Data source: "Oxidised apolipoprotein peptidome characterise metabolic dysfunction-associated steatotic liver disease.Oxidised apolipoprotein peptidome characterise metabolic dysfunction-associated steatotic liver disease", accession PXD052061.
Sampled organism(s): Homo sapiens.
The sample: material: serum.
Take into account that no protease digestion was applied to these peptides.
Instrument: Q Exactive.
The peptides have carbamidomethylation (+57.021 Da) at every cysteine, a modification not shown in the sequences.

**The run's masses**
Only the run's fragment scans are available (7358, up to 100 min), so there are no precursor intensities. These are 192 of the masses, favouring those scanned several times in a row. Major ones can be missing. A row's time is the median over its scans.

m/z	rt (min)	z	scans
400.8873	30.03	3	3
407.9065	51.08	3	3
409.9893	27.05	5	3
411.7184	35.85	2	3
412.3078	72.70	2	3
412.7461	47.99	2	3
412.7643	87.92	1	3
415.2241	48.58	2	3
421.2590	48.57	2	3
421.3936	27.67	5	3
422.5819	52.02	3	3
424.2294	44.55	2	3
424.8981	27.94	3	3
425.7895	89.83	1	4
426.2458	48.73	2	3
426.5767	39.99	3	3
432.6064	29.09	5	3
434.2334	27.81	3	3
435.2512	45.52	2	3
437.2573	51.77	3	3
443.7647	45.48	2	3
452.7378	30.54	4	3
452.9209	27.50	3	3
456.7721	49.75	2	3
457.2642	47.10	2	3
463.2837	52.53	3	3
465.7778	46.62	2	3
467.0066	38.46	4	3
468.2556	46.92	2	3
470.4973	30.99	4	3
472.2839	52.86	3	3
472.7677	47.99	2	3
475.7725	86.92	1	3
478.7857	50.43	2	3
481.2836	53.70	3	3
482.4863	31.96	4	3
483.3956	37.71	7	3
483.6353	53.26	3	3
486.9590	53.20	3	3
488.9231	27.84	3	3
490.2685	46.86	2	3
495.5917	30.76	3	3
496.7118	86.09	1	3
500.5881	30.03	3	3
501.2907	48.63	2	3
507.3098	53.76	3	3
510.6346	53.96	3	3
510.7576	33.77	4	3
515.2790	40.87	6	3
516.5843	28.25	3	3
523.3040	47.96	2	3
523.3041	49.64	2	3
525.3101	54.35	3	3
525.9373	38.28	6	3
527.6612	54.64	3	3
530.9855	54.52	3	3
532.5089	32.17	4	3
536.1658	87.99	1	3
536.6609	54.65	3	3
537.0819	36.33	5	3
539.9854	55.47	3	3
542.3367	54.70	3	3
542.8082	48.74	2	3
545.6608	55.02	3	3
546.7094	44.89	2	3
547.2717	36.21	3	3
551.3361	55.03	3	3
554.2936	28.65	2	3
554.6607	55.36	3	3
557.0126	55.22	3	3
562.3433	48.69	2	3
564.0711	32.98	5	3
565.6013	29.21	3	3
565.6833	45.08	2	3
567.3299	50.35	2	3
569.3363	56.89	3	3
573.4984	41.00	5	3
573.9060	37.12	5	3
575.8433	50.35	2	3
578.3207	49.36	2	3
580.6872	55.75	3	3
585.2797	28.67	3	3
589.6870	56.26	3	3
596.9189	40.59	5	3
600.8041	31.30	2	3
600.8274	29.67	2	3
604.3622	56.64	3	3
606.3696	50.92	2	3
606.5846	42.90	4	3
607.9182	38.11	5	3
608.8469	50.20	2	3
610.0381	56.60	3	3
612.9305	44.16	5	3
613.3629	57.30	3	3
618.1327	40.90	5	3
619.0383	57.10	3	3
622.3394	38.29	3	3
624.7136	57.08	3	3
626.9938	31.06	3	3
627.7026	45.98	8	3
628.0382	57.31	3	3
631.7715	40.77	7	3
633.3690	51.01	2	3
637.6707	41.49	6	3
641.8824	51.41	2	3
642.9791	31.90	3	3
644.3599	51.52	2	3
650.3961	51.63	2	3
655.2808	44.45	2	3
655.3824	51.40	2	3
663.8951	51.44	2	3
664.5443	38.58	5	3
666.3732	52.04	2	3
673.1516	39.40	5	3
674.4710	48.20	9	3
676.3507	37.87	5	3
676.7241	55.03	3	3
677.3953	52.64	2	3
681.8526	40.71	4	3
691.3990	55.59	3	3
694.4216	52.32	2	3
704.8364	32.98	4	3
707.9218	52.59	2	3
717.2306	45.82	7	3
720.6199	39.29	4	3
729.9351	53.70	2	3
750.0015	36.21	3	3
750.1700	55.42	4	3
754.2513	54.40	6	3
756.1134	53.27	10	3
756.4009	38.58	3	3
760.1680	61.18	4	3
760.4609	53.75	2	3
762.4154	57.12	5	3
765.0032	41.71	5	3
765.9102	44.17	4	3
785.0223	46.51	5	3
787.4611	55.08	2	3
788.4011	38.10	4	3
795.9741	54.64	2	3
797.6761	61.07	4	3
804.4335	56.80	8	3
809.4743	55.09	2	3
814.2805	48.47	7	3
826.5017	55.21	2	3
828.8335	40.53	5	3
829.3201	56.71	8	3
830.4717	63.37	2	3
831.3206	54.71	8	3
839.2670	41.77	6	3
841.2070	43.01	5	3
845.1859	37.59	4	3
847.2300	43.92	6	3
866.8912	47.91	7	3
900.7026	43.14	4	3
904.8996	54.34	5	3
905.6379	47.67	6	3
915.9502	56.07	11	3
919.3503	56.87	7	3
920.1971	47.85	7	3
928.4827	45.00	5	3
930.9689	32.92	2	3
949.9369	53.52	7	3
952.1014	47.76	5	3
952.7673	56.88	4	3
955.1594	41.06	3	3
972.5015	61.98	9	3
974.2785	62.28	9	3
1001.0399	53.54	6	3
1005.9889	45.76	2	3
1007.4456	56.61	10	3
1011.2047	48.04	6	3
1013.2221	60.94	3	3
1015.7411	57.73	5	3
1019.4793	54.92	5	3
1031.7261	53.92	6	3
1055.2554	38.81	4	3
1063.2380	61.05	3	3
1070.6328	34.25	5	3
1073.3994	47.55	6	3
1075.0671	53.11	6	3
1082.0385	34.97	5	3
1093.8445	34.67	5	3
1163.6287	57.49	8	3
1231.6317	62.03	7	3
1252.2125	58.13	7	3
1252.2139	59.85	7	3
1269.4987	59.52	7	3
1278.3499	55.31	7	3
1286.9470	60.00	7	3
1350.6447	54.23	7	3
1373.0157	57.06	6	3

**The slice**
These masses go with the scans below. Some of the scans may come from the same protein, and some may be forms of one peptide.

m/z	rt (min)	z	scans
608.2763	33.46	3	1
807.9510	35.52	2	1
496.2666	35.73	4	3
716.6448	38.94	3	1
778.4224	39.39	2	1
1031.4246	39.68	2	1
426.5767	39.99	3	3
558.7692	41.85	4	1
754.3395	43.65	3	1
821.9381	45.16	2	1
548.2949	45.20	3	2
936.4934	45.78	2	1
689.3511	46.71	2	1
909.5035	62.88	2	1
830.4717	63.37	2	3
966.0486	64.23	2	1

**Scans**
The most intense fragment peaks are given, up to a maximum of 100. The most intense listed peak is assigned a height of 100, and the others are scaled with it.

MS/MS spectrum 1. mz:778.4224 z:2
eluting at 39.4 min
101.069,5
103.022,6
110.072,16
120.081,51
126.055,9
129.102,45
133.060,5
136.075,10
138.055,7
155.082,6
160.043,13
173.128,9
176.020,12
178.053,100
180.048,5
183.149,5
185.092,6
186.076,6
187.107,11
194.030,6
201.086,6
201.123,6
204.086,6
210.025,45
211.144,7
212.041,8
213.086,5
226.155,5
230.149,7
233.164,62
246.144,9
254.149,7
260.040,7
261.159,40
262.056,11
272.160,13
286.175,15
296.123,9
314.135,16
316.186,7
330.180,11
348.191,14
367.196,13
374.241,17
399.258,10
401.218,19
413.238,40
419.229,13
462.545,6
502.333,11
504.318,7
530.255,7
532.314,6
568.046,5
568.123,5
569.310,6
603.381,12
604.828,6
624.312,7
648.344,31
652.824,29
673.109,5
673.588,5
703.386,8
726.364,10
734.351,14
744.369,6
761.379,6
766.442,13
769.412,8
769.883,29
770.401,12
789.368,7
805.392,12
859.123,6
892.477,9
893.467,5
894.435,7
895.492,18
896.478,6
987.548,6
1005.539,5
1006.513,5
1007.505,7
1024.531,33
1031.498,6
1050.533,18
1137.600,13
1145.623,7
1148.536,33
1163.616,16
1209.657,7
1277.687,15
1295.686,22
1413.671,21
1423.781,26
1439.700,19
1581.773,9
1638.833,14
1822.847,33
Candidates:
#1 FLSALEEYTKKLN	99%
What each peak is:
y1: 133.060
y2: 246.144
y3: 374.241
y4: 502.333
y5: 603.381
y6: 766.442
y7: 895.492
y8: 1024.531
y9(2+): 569.310
y10(2+): 604.828
y11: 1295.686
y11(2+): 648.344
b2: 261.159
b3: 348.191
b4: 419.229
b5: 532.314
b12: 1423.781
y8-H2O: 1006.513
y8-NH3: 1007.505
b3-H2O: 330.180
b4-H2O: 401.218
b12-H2O(2+): 703.386
a2: 233.164
a5: 504.318
parent-H2O(2+): 769.412
internal LSA-H2O: 254.149
internal LSA: 272.160
Imm-F: 120.081
Imm-Y: 136.075

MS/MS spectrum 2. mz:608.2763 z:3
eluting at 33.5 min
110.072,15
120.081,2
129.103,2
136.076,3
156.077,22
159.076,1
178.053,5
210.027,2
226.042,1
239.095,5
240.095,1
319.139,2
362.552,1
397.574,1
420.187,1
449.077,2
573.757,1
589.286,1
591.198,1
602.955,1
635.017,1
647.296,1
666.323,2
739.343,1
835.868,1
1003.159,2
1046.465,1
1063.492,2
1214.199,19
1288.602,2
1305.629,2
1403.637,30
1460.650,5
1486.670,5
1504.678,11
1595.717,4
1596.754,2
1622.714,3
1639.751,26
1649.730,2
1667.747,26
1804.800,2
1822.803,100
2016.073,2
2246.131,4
Candidates:
#1 [-17.0265]-QDRFFTREPQDTYH	99%
What each peak is:
y1: 156.077
y2: 319.139
y3: 420.187
y9(2+): 573.757
y10(2+): 647.296
y12: 1596.754
b8: 1063.492
b10: 1288.602
b11: 1403.637
b12: 1504.678
b13: 1667.747
b8-NH3: 1046.465
b12-H2O: 1486.670
b13-H2O: 1649.730
a13: 1639.751
parent: 1822.803
Imm-H: 110.072
Imm-F: 120.081
Imm-Y: 136.076

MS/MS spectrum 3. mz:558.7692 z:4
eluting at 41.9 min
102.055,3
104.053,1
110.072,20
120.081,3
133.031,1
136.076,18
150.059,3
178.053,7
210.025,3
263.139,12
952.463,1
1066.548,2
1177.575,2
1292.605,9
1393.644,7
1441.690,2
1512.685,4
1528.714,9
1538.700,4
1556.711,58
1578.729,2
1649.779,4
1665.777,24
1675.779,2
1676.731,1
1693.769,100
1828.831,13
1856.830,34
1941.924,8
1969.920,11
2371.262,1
Candidates:
#1 DRFFTREPQDTYHYLPF	99%
What each peak is:
y2: 263.139
b7: 952.463
b9: 1177.575
b10: 1292.605
b11: 1393.644
b12: 1556.711
b13: 1693.769
b14: 1856.830
b15: 1969.920
b12-H2O: 1538.700
b13-NH3: 1676.731
a12: 1528.714
a13: 1665.777
a14: 1828.831
a15: 1941.924
Imm-E: 102.055
Imm-H: 110.072
Imm-F: 120.081
Imm-Y: 136.076

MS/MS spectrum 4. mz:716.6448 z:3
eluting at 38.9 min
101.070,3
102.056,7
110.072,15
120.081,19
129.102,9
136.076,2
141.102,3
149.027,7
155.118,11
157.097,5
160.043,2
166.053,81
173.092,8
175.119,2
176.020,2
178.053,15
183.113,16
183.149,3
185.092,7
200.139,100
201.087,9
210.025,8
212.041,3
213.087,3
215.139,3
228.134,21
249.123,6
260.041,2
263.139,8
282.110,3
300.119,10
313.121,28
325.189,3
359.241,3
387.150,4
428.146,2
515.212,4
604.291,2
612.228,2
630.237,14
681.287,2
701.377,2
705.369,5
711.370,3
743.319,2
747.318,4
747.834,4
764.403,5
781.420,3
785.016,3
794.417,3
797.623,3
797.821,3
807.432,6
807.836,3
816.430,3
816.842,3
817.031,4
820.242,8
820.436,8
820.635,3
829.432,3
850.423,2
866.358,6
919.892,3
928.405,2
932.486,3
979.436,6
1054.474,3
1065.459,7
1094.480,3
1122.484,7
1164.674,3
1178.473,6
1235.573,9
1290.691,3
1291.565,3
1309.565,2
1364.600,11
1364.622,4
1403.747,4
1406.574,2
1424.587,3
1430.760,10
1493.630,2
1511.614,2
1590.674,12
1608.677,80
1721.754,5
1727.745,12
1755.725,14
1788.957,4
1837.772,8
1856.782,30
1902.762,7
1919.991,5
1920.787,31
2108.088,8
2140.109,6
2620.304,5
Candidates:
#1 NLPSDSQDLGQHGLEEDFM[+15.9949]	90%
What each peak is:
y1: 166.053
y2: 313.121
y3: 428.146
y10: 1178.473
y11: 1291.565
y12: 1406.574
y17: 1920.787
b2: 228.134
b3: 325.189
y2-CH4SO: 249.123
y17-CH4SO: 1856.782
y17-H2O: 1902.762
a2: 200.139
internal PSD-H2O: 282.110
internal PSD: 300.119
internal PSDS: 387.150
internal PSDSQ: 515.212
internal PSDSQD: 630.237
Imm-Q: 101.070
Imm-E: 102.056
Imm-H: 110.072
Imm-F: 120.081

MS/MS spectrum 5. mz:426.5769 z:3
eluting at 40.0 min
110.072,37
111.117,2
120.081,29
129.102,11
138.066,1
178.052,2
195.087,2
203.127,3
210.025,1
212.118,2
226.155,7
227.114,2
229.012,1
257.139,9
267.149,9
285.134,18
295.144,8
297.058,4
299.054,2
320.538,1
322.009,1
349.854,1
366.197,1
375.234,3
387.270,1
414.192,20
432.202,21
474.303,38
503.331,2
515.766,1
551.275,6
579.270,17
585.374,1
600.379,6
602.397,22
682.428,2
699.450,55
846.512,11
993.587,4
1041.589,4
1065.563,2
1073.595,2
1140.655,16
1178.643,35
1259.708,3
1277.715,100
Candidates:
#1 HFFFPKSRIV	99%
What each peak is:
y3: 387.270
y4: 474.303
y5: 602.397
y6: 699.450
y7: 846.512
y8: 993.587
y9: 1140.655
b2: 285.134
b3: 432.202
b4: 579.270
y5-NH3: 585.374
y6-NH3: 682.428
b3-H2O: 414.192
b8-NH3(2+): 515.766
a2: 257.139
a4: 551.275
parent: 1277.715
internal PK: 226.155
internal FF-CO: 267.149
internal FF: 295.144
Imm-H: 110.072
Imm-F: 120.081

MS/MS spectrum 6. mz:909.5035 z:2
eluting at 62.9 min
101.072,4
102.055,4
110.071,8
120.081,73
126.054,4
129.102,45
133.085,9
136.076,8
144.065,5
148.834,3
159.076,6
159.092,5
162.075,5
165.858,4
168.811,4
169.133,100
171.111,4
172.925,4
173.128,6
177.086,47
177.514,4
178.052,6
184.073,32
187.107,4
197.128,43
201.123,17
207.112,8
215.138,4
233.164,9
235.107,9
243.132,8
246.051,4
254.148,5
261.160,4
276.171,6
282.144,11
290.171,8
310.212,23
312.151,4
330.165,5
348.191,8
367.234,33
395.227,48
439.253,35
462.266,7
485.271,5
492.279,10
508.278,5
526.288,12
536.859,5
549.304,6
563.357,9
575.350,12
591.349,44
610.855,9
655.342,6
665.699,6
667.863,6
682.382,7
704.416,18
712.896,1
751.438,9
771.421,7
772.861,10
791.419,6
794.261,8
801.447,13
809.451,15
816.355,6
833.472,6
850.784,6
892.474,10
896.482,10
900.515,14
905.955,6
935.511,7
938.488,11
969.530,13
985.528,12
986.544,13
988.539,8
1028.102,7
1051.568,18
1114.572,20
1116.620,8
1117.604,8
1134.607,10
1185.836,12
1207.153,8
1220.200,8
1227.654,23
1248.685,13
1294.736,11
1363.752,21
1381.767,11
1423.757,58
Candidates:
#1 [-17.0265]-QGLLPVLESFKVSFLSA	99%
What each peak is:
y2: 177.086
y3: 290.171
y7: 751.438
y9: 985.528
y10: 1114.572
y11: 1227.654
b3: 282.144
b4: 395.227
b5: 492.279
b6: 591.349
b8: 833.472
b12: 1294.736
b13: 1381.767
y2-H2O: 159.076
b13-H2O: 1363.752
b13-H2O(2+): 682.382
a3: 254.148
a4: 367.234
a6: 563.357
internal LPV: 310.212
internal LES: 330.165
internal SFL: 348.191
internal PVLE: 439.253
internal SFKV: 462.266
internal PVLES: 526.288
Imm-Q: 101.072
Imm-E: 102.055
Imm-F: 120.081

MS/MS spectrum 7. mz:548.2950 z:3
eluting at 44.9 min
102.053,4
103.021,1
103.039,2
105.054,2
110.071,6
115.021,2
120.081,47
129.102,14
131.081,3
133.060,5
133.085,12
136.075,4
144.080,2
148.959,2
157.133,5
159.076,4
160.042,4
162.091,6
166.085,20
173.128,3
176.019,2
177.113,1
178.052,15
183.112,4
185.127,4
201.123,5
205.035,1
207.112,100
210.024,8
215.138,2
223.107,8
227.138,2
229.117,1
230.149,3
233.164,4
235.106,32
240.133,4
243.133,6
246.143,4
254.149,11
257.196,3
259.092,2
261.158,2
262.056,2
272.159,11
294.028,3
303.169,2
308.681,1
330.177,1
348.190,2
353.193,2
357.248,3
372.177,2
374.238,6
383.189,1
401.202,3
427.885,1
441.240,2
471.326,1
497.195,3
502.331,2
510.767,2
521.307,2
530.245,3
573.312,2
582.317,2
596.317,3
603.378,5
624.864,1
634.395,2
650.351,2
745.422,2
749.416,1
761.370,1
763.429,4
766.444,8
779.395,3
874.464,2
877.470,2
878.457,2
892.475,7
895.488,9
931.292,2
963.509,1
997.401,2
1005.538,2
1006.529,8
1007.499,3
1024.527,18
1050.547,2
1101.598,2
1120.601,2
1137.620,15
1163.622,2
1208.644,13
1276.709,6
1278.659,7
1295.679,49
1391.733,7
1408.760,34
Compared with scan 1, the neutral mass is about 87.03 Da heavier. Recurring here: scan 1's y2, y3, y4, y5, y6, y7, y8 and y11. Shifted by that mass: scan 1's b2 to 348.190 (b3 here).
Candidates:
#1 SFLSALEEYTKKLN	99%
What each peak is:
y1: 133.060
y2: 246.143
y3: 374.238
y4: 502.331
y5: 603.378
y6: 766.444
y7: 895.488
y8: 1024.527
y9: 1137.620
y10: 1208.644
y11: 1295.679
y12: 1408.760
b2: 235.106
b3: 348.190
y2-NH3: 229.117
y6-NH3: 749.416
y7-H2O: 877.470
y7-NH3: 878.457
y8-NH3: 1007.499
y10-NH3(2+): 596.317
y11-NH3: 1278.659
y12-NH3: 1391.733
b3-H2O: 330.177
a2: 207.112
internal SA-CO: 131.081
internal AL-CO: 157.133
internal SA: 159.076
internal LS-CO: 173.128
internal LS-H2O: 183.112
internal AL: 185.127
internal LS: 201.123
internal LE-CO: 215.138
internal TK: 230.149
internal FL-CO: 233.164
internal LE: 243.133
internal LSA-H2O: 254.149
internal KK: 257.196
internal EE: 259.092
internal FL: 261.158
internal LSA: 272.159
internal LEE: 372.177
internal SALE: 401.202
internal TKKL: 471.326
internal YTKK: 521.307
Imm-E: 102.053
Imm-F: 120.081
Imm-Y: 136.075

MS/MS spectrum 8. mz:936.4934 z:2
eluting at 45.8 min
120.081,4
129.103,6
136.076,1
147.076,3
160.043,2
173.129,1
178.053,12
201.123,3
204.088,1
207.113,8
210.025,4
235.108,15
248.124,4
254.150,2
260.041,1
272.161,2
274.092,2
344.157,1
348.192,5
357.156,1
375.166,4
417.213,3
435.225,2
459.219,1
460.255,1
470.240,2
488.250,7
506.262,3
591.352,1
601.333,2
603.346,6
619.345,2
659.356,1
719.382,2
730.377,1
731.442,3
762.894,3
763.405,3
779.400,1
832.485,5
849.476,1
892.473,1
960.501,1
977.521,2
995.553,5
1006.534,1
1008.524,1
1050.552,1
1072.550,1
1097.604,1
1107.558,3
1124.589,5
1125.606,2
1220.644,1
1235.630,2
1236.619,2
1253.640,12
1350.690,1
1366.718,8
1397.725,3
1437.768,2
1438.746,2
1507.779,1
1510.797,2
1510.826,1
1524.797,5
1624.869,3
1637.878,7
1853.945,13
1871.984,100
Compared with scan 7, this peptide measures about 229.11 Da heavier. Shared peaks include that scan's b2 and b3. Moved by the same mass: scan 7's y3 to 603.346 (y5 here), y4 to 731.442 (y6 here), y5 to 832.485 (y7 here), y6 to 995.553 (y8 here), y7 to 1124.589 (y9 here).
Candidates:
#1 SFLSALEEYTKKLNTQ	99%
What each peak is:
y1: 147.076
y2: 248.124
y5: 603.346
y6: 731.442
y7: 832.485
y8: 995.553
y9: 1124.589
y10: 1253.640
y11: 1366.718
y12: 1437.768
y12(2+): 719.382
y13: 1524.797
y13(2+): 762.894
y14: 1637.878
b2: 235.108
b3: 348.192
b4: 435.225
b5: 506.262
b6: 619.345
b12: 1397.725
b13: 1510.826
b14: 1624.869
y3-H2O: 344.157
y9-NH3: 1107.558
y10-H2O: 1235.630
y10-NH3: 1236.619
y13-NH3: 1507.779
b4-H2O: 417.213
b5-H2O: 488.250
b6-H2O: 601.333
b7-H2O: 730.377
a2: 207.113
a6: 591.352
parent: 1871.984
internal LS-CO: 173.129
internal LS: 201.123
internal LSA-H2O: 254.150
internal LSA: 272.161
Imm-F: 120.081
Imm-Y: 136.076

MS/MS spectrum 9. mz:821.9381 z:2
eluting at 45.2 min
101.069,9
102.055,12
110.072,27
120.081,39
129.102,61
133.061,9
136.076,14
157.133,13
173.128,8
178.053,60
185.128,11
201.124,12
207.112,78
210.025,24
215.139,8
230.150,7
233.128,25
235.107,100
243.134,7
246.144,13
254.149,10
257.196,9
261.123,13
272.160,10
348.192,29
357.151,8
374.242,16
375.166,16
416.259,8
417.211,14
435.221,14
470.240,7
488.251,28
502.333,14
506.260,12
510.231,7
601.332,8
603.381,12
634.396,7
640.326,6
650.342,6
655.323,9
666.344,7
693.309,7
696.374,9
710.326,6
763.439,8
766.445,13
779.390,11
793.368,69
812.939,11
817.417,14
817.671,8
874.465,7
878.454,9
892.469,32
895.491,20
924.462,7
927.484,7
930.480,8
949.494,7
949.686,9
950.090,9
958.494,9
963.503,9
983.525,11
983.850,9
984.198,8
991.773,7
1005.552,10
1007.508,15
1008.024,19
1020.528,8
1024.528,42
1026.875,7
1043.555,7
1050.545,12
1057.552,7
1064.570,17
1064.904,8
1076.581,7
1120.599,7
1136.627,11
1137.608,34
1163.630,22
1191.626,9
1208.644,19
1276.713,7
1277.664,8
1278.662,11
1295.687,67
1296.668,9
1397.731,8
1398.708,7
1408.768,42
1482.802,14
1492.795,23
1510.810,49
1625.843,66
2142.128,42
The same neutral mass as scan 7, at another charge and at about the same time. Shared peaks include scan 7's y5, y6, y7, y8, y9, y10, y11 and y12.
Candidates:
#1 SFLSALEEYTKKLN	99%
What each peak is:
y1: 133.061
y2: 246.144
y3: 374.242
y4: 502.333
y5: 603.381
y6: 766.445
y7: 895.491
y8: 1024.528
y9: 1137.608
y10: 1208.644
y11: 1295.687
y12: 1408.768
b2: 235.107
b3: 348.192
b4: 435.221
b5: 506.260
b12: 1397.731
b13: 1510.810
y7-NH3: 878.454
y8-NH3: 1007.508
y10-NH3: 1191.626
y11-H2O: 1277.664
y11-NH3: 1278.662
y12-NH3(2+): 696.374
b4-H2O: 417.211
b5-H2O: 488.251
b6-H2O: 601.332
b13-H2O: 1492.795
a2: 207.112
parent-H2O(2+): 812.939
internal AL-CO: 157.133
internal LS-CO: 173.128
internal AL: 185.128
internal LS: 201.124
internal LE-CO: 215.139
internal TK: 230.150
internal LE: 243.134
internal LSA-H2O: 254.149
internal KK: 257.196
internal LSA: 272.160
Imm-E: 102.055
Imm-F: 120.081
Imm-Y: 136.076

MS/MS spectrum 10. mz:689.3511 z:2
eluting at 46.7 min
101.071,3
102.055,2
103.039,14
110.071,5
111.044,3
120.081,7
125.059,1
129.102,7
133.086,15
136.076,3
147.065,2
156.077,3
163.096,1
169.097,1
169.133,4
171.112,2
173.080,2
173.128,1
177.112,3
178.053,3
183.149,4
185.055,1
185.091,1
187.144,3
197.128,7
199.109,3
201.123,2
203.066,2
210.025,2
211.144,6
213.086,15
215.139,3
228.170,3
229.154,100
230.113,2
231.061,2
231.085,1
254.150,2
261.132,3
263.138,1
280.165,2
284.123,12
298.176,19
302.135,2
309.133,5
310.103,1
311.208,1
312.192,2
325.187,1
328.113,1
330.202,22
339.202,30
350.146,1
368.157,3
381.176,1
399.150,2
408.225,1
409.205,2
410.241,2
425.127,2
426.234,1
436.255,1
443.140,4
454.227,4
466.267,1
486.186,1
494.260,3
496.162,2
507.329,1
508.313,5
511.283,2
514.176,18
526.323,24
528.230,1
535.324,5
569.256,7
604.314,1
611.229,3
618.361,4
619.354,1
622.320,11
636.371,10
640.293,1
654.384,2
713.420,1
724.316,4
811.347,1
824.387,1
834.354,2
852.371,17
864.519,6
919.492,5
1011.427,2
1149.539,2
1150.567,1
Candidates:
#1 DDPDAPLQPVTPL	99%
What each peak is:
y2: 229.154
y3: 330.202
y5: 526.323
y6: 654.384
y8: 864.519
b2: 231.061
b3: 328.113
b4: 443.140
b5: 514.176
b6: 611.229
b7: 724.316
b8: 852.371
b11: 1149.539
y2-H2O: 211.144
y3-H2O: 312.192
y5-H2O: 508.313
y6-H2O: 636.371
b3-H2O: 310.103
b4-H2O: 425.127
b5-H2O: 496.162
b8-H2O: 834.354
a2: 203.066
a5: 486.186
internal AP: 169.097
internal PV-CO: 169.133
internal TP-CO: 171.112
internal VT-CO: 173.128
internal DP-CO: 185.091
internal PV: 197.128
internal TP: 199.109
internal VT: 201.123
internal DP: 213.086
internal PVT-H2O: 280.165
internal PDA: 284.123
internal PVT: 298.176
internal QPV: 325.187
internal PLQ: 339.202
internal PDAP: 381.176
internal DPDA: 399.150
internal APLQ: 410.241
internal QPVT: 426.234
internal PLQP: 436.255
internal PDAPL: 494.260
internal PLQPV: 535.324
internal PDAPLQ: 622.320
Imm-Q: 101.071

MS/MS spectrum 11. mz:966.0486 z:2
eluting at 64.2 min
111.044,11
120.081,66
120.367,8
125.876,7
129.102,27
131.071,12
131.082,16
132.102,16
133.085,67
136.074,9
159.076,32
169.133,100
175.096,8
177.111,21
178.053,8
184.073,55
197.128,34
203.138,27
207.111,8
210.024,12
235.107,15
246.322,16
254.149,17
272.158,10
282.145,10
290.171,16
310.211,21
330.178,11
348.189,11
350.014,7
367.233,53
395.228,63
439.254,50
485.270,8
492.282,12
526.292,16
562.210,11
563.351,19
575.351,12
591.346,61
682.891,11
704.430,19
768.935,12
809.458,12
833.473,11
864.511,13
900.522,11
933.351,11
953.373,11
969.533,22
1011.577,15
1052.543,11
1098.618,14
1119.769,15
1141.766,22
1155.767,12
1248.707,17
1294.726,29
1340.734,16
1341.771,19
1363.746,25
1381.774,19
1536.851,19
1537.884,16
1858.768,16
Against scan 6, this peptide measures about 113.09 Da heavier. Shared peaks include scan 6's b3, b4, b5, b6, b8, b12 and b13. Shifted by that mass: that scan's y2 to 290.171 (y3 here), y7 to 864.511 (y8 here), y9 to 1098.618 (y10 here), y11 to 1340.734 (y12 here).
Candidates:
#1 [-17.0265]-QGLLPVLESFKVSFLSAL	99%
What each peak is:
y1: 132.102
y2: 203.138
y3: 290.171
y8: 864.511
y9: 1011.577
y10: 1098.618
y12: 1340.734
y14: 1536.851
y14(2+): 768.935
b3: 282.145
b4: 395.228
b5: 492.282
b6: 591.346
b7: 704.430
b8: 833.473
b12: 1294.726
b13: 1381.774
y3-H2O: 272.158
b13-H2O: 1363.746
a3: 254.149
a4: 367.233
a6: 563.351
internal LPV: 310.211
internal SFL-H2O: 330.178
internal SFL: 348.189
internal PVLE: 439.254
Imm-F: 120.081

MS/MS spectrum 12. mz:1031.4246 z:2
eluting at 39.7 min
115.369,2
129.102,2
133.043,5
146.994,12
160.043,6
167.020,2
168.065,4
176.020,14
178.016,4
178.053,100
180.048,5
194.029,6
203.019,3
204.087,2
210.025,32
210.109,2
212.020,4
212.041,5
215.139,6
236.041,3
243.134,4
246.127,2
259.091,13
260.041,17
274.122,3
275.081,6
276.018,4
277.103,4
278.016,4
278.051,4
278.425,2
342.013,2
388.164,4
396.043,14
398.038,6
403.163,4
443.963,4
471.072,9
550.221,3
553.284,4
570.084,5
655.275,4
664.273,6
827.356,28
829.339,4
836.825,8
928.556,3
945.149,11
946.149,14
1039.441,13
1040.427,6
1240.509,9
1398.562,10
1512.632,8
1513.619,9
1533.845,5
Candidates:
#1 [-17.0265]-QWVRCNPDSNSANCLEE	99%
What each peak is:
y2: 277.103
y4: 550.221
y5: 664.273
b4: 553.284
b6: 827.356
b8: 1039.441
b10: 1240.509
b12: 1398.562
b13: 1512.632
b14(2+): 836.825
y2-H2O: 259.091
b11-H2O(2+): 655.275
internal NCL: 388.164
internal CLE: 403.163
Imm-C(cam): 133.043

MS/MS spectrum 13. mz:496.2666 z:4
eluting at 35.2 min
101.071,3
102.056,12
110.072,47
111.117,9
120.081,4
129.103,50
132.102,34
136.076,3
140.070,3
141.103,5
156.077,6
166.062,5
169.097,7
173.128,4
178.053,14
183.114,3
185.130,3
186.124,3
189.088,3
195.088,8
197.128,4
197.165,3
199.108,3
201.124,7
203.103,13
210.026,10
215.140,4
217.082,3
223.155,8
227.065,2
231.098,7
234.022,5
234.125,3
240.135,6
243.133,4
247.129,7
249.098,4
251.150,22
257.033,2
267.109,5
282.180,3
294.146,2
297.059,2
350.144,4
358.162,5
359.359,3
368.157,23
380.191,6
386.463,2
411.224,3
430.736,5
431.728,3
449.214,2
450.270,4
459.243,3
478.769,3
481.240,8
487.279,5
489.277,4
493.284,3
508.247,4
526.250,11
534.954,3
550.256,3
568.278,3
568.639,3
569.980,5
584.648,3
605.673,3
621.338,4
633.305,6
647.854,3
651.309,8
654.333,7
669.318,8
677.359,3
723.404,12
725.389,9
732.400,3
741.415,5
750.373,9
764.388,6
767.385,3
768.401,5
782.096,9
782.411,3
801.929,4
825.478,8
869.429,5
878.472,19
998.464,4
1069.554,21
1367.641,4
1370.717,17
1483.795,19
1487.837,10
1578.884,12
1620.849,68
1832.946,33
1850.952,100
Candidates:
#1 TEHLSTLSEKAKPALEDL	99%
What each peak is:
y1: 132.102
y2: 247.129
y16(3+): 584.648
b2: 231.098
b3: 368.157
b4: 481.240
b5: 568.278
b6: 669.318
b7: 782.411
b8: 869.429
b9: 998.464
b17: 1850.952
y3-H2O: 358.162
y7-NH3: 768.401
y14-H2O: 1483.795
b3-H2O: 350.144
b5-H2O: 550.256
b6-H2O: 651.309
b7-H2O: 764.388
b17-H2O: 1832.946
a2: 203.103
internal PAL: 282.180
internal EHL: 380.191
internal PALE: 411.224
internal PALED: 526.250
Imm-E: 102.056
Imm-H: 110.072

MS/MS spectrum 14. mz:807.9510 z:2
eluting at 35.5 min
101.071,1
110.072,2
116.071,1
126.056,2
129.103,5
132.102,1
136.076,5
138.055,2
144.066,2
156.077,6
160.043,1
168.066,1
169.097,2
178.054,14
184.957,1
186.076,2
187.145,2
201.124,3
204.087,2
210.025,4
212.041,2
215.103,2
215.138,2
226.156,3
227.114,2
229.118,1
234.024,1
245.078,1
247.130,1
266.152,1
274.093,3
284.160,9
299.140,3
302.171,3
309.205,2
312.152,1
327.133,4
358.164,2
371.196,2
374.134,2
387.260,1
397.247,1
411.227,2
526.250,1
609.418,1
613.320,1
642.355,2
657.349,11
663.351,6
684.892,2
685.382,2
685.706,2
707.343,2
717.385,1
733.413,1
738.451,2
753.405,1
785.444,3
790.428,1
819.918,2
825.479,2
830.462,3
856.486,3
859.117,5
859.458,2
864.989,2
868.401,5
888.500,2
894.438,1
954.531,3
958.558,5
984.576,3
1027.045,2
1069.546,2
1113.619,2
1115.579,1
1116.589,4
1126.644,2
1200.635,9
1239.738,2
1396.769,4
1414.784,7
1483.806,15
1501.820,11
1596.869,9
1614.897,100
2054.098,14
Compared with scan 13, the neutral mass is about 367.15 Da lighter. The peaks in common include that scan's y1 and y2. Shifted by that mass: scan 13's b5 to 201.124 (b2 here), b6 to 302.171 (b3 here), b17 to 1483.806 (b14 here).
Candidates:
#1 LSTLSEKAKPALEDL	99%
What each peak is:
y1: 132.102
y2: 247.130
y6: 657.349
y7: 785.444
y8: 856.486
y9: 984.576
y10: 1113.619
y13: 1414.784
y14: 1501.820
b2: 201.124
b3: 302.171
b8: 830.462
b9: 958.558
b11: 1126.644
b12: 1239.738
b13(2+): 684.892
b14: 1483.806
y2-H2O: 229.118
y3-H2O: 358.164
y13-H2O: 1396.769
b3-H2O: 284.160
b4-H2O: 397.247
b6-H2O: 613.320
parent: 1614.897
internal PALE: 411.227
internal PALED: 526.250

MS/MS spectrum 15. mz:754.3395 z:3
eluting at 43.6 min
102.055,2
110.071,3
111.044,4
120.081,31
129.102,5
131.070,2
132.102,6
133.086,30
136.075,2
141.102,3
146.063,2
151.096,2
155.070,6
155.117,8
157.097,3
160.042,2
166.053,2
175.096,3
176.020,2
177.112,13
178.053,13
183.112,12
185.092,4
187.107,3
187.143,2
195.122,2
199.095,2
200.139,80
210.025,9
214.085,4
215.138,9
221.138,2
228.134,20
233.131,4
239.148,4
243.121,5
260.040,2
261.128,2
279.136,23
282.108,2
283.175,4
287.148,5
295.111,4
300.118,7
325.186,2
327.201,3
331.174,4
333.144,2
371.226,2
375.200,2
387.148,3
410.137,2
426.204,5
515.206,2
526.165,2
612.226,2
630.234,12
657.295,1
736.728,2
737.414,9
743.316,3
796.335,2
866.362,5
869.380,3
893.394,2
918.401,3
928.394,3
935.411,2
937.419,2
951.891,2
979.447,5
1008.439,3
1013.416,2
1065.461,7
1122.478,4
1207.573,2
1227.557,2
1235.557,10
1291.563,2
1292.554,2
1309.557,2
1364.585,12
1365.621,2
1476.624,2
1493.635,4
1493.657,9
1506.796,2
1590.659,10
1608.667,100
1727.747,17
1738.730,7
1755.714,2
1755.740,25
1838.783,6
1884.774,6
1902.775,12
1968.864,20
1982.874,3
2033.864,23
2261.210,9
Against scan 4, this peptide measures about 113.08 Da heavier. Recurring here: that scan's b2 and b3. Moved by the same mass: scan 4's y1 to 279.136 (y2 here), y2 to 426.204 (y3 here), y10 to 1291.563 (y11 here), y17 to 2033.864 (y18 here).
Candidates:
#1 NLPSDSQDLGQHGLEEDFM[+15.9949]L	90%
What each peak is:
y1: 132.102
y2: 279.136
y3: 426.204
y11: 1291.563
y18: 2033.864
b2: 228.134
b3: 325.186
b17(2+): 918.401
b18: 1982.874
b19(2+): 1065.461
y2-CH4SO: 215.138
y2-H2O: 261.128
y11-CH4SO: 1227.557
y18-H2O(2+): 1008.439
a2: 200.139
internal PSD-H2O: 282.108
internal PSD: 300.118
internal PSDS: 387.148
internal DFM[+15.9949]: 410.137
internal PSDSQ: 515.206
internal PSDSQD: 630.234
Imm-E: 102.055
Imm-H: 110.071
Imm-F: 120.081

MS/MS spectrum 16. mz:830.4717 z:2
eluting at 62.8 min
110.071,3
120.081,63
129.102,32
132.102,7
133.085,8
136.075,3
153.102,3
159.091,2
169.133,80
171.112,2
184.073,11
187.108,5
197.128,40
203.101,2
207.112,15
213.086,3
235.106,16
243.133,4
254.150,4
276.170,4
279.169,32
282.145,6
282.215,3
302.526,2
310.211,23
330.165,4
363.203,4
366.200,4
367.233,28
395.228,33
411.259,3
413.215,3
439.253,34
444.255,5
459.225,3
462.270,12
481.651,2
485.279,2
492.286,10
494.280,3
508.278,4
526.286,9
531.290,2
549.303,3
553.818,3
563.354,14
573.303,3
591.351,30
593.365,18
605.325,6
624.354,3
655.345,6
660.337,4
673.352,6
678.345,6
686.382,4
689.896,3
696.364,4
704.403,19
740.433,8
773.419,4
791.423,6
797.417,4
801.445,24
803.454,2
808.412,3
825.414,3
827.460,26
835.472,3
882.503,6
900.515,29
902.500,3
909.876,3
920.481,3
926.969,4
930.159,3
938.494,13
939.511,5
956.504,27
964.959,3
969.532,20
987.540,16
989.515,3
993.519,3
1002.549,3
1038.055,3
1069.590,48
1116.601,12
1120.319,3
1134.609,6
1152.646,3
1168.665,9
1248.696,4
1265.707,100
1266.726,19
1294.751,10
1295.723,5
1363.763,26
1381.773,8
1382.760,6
Relative to scan 6, the neutral mass is about 158.06 Da lighter. Shared peaks include scan 6's b3, b4, b5, b6, b12 and b13. Moved by the same mass: scan 6's y7 to 593.365 (y5 here), y9 to 827.460 (y7 here), y10 to 956.504 (y8 here), y11 to 1069.590 (y9 here).
Candidates:
#1 [-17.0265]-QGLLPVLESFKVSFL	99%
What each peak is:
y1: 132.102
y2: 279.169
y3: 366.200
y5: 593.365
y6: 740.433
y7: 827.460
y8: 956.504
y9: 1069.590
y10: 1168.665
y11: 1265.707
y12(2+): 689.896
b3: 282.145
b4: 395.228
b5: 492.286
b6: 591.351
b12: 1294.751
b13: 1381.773
y8-H2O: 938.494
y9-H2O(2+): 526.286
y11-NH3: 1248.696
y11-H2O(2+): 624.354
b9-H2O: 902.500
b13-H2O: 1363.763
a3: 254.150
a4: 367.233
a6: 563.354
internal PV-CO: 169.133
internal GL: 171.112
internal VS: 187.108
internal PV: 197.128
internal SF-CO: 207.112
internal SF: 235.106
internal LE: 243.133
internal FK: 276.170
internal LPV: 310.211
internal LES: 330.165
internal SFK: 363.203
internal PVLE: 439.253
internal SFKV: 462.270
internal PVLESF: 673.352
Imm-F: 120.081

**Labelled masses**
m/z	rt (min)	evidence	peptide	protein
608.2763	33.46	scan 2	[-17.0265]-QDRFFTREPQDTYH	CLU
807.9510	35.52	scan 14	LSTLSEKAKPALEDL	APOA1
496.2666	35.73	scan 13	TEHLSTLSEKAKPALEDL	APOA1
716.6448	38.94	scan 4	NLPSDSQDLGQHGLEEDFM[+15.9949]	SRGN
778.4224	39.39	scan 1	FLSALEEYTKKLN	APOA1
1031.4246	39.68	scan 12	[-17.0265]-QWVRCNPDSNSANCLEE	SRGN
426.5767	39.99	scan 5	HFFFPKSRIV	CLU
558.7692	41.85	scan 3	DRFFTREPQDTYHYLPF	CLU
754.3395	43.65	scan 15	NLPSDSQDLGQHGLEEDFM[+15.9949]L	SRGN
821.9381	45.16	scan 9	SFLSALEEYTKKLN	APOA1
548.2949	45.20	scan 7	SFLSALEEYTKKLN	APOA1
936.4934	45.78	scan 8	SFLSALEEYTKKLNTQ	APOA1
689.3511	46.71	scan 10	DDPDAPLQPVTPL	C4A (or a close relative)
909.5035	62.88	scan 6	[-17.0265]-QGLLPVLESFKVSFLSA	APOA1
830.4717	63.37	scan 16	[-17.0265]-QGLLPVLESFKVSFL	APOA1
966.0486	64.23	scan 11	[-17.0265]-QGLLPVLESFKVSFLSAL	APOA1

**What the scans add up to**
- Scans 1, 6, 7, 8, 9, 11, 13, 14 and 16: 8 peptides of Apolipoprotein A-I (APOA1, P02647). These scans cover residues 221-238 and 240-267 of its 267 residues.
- Scans 2, 3 and 5: 3 peptides of Clusterin (CLU, P10909). These scans cover residues 192-209 and 217-226 of its 449 residues.
- Scans 4, 12 and 15: 3 peptides of Serglycin (SRGN, P10124). These scans cover residues 36-52 and 139-158 of its 158 residues.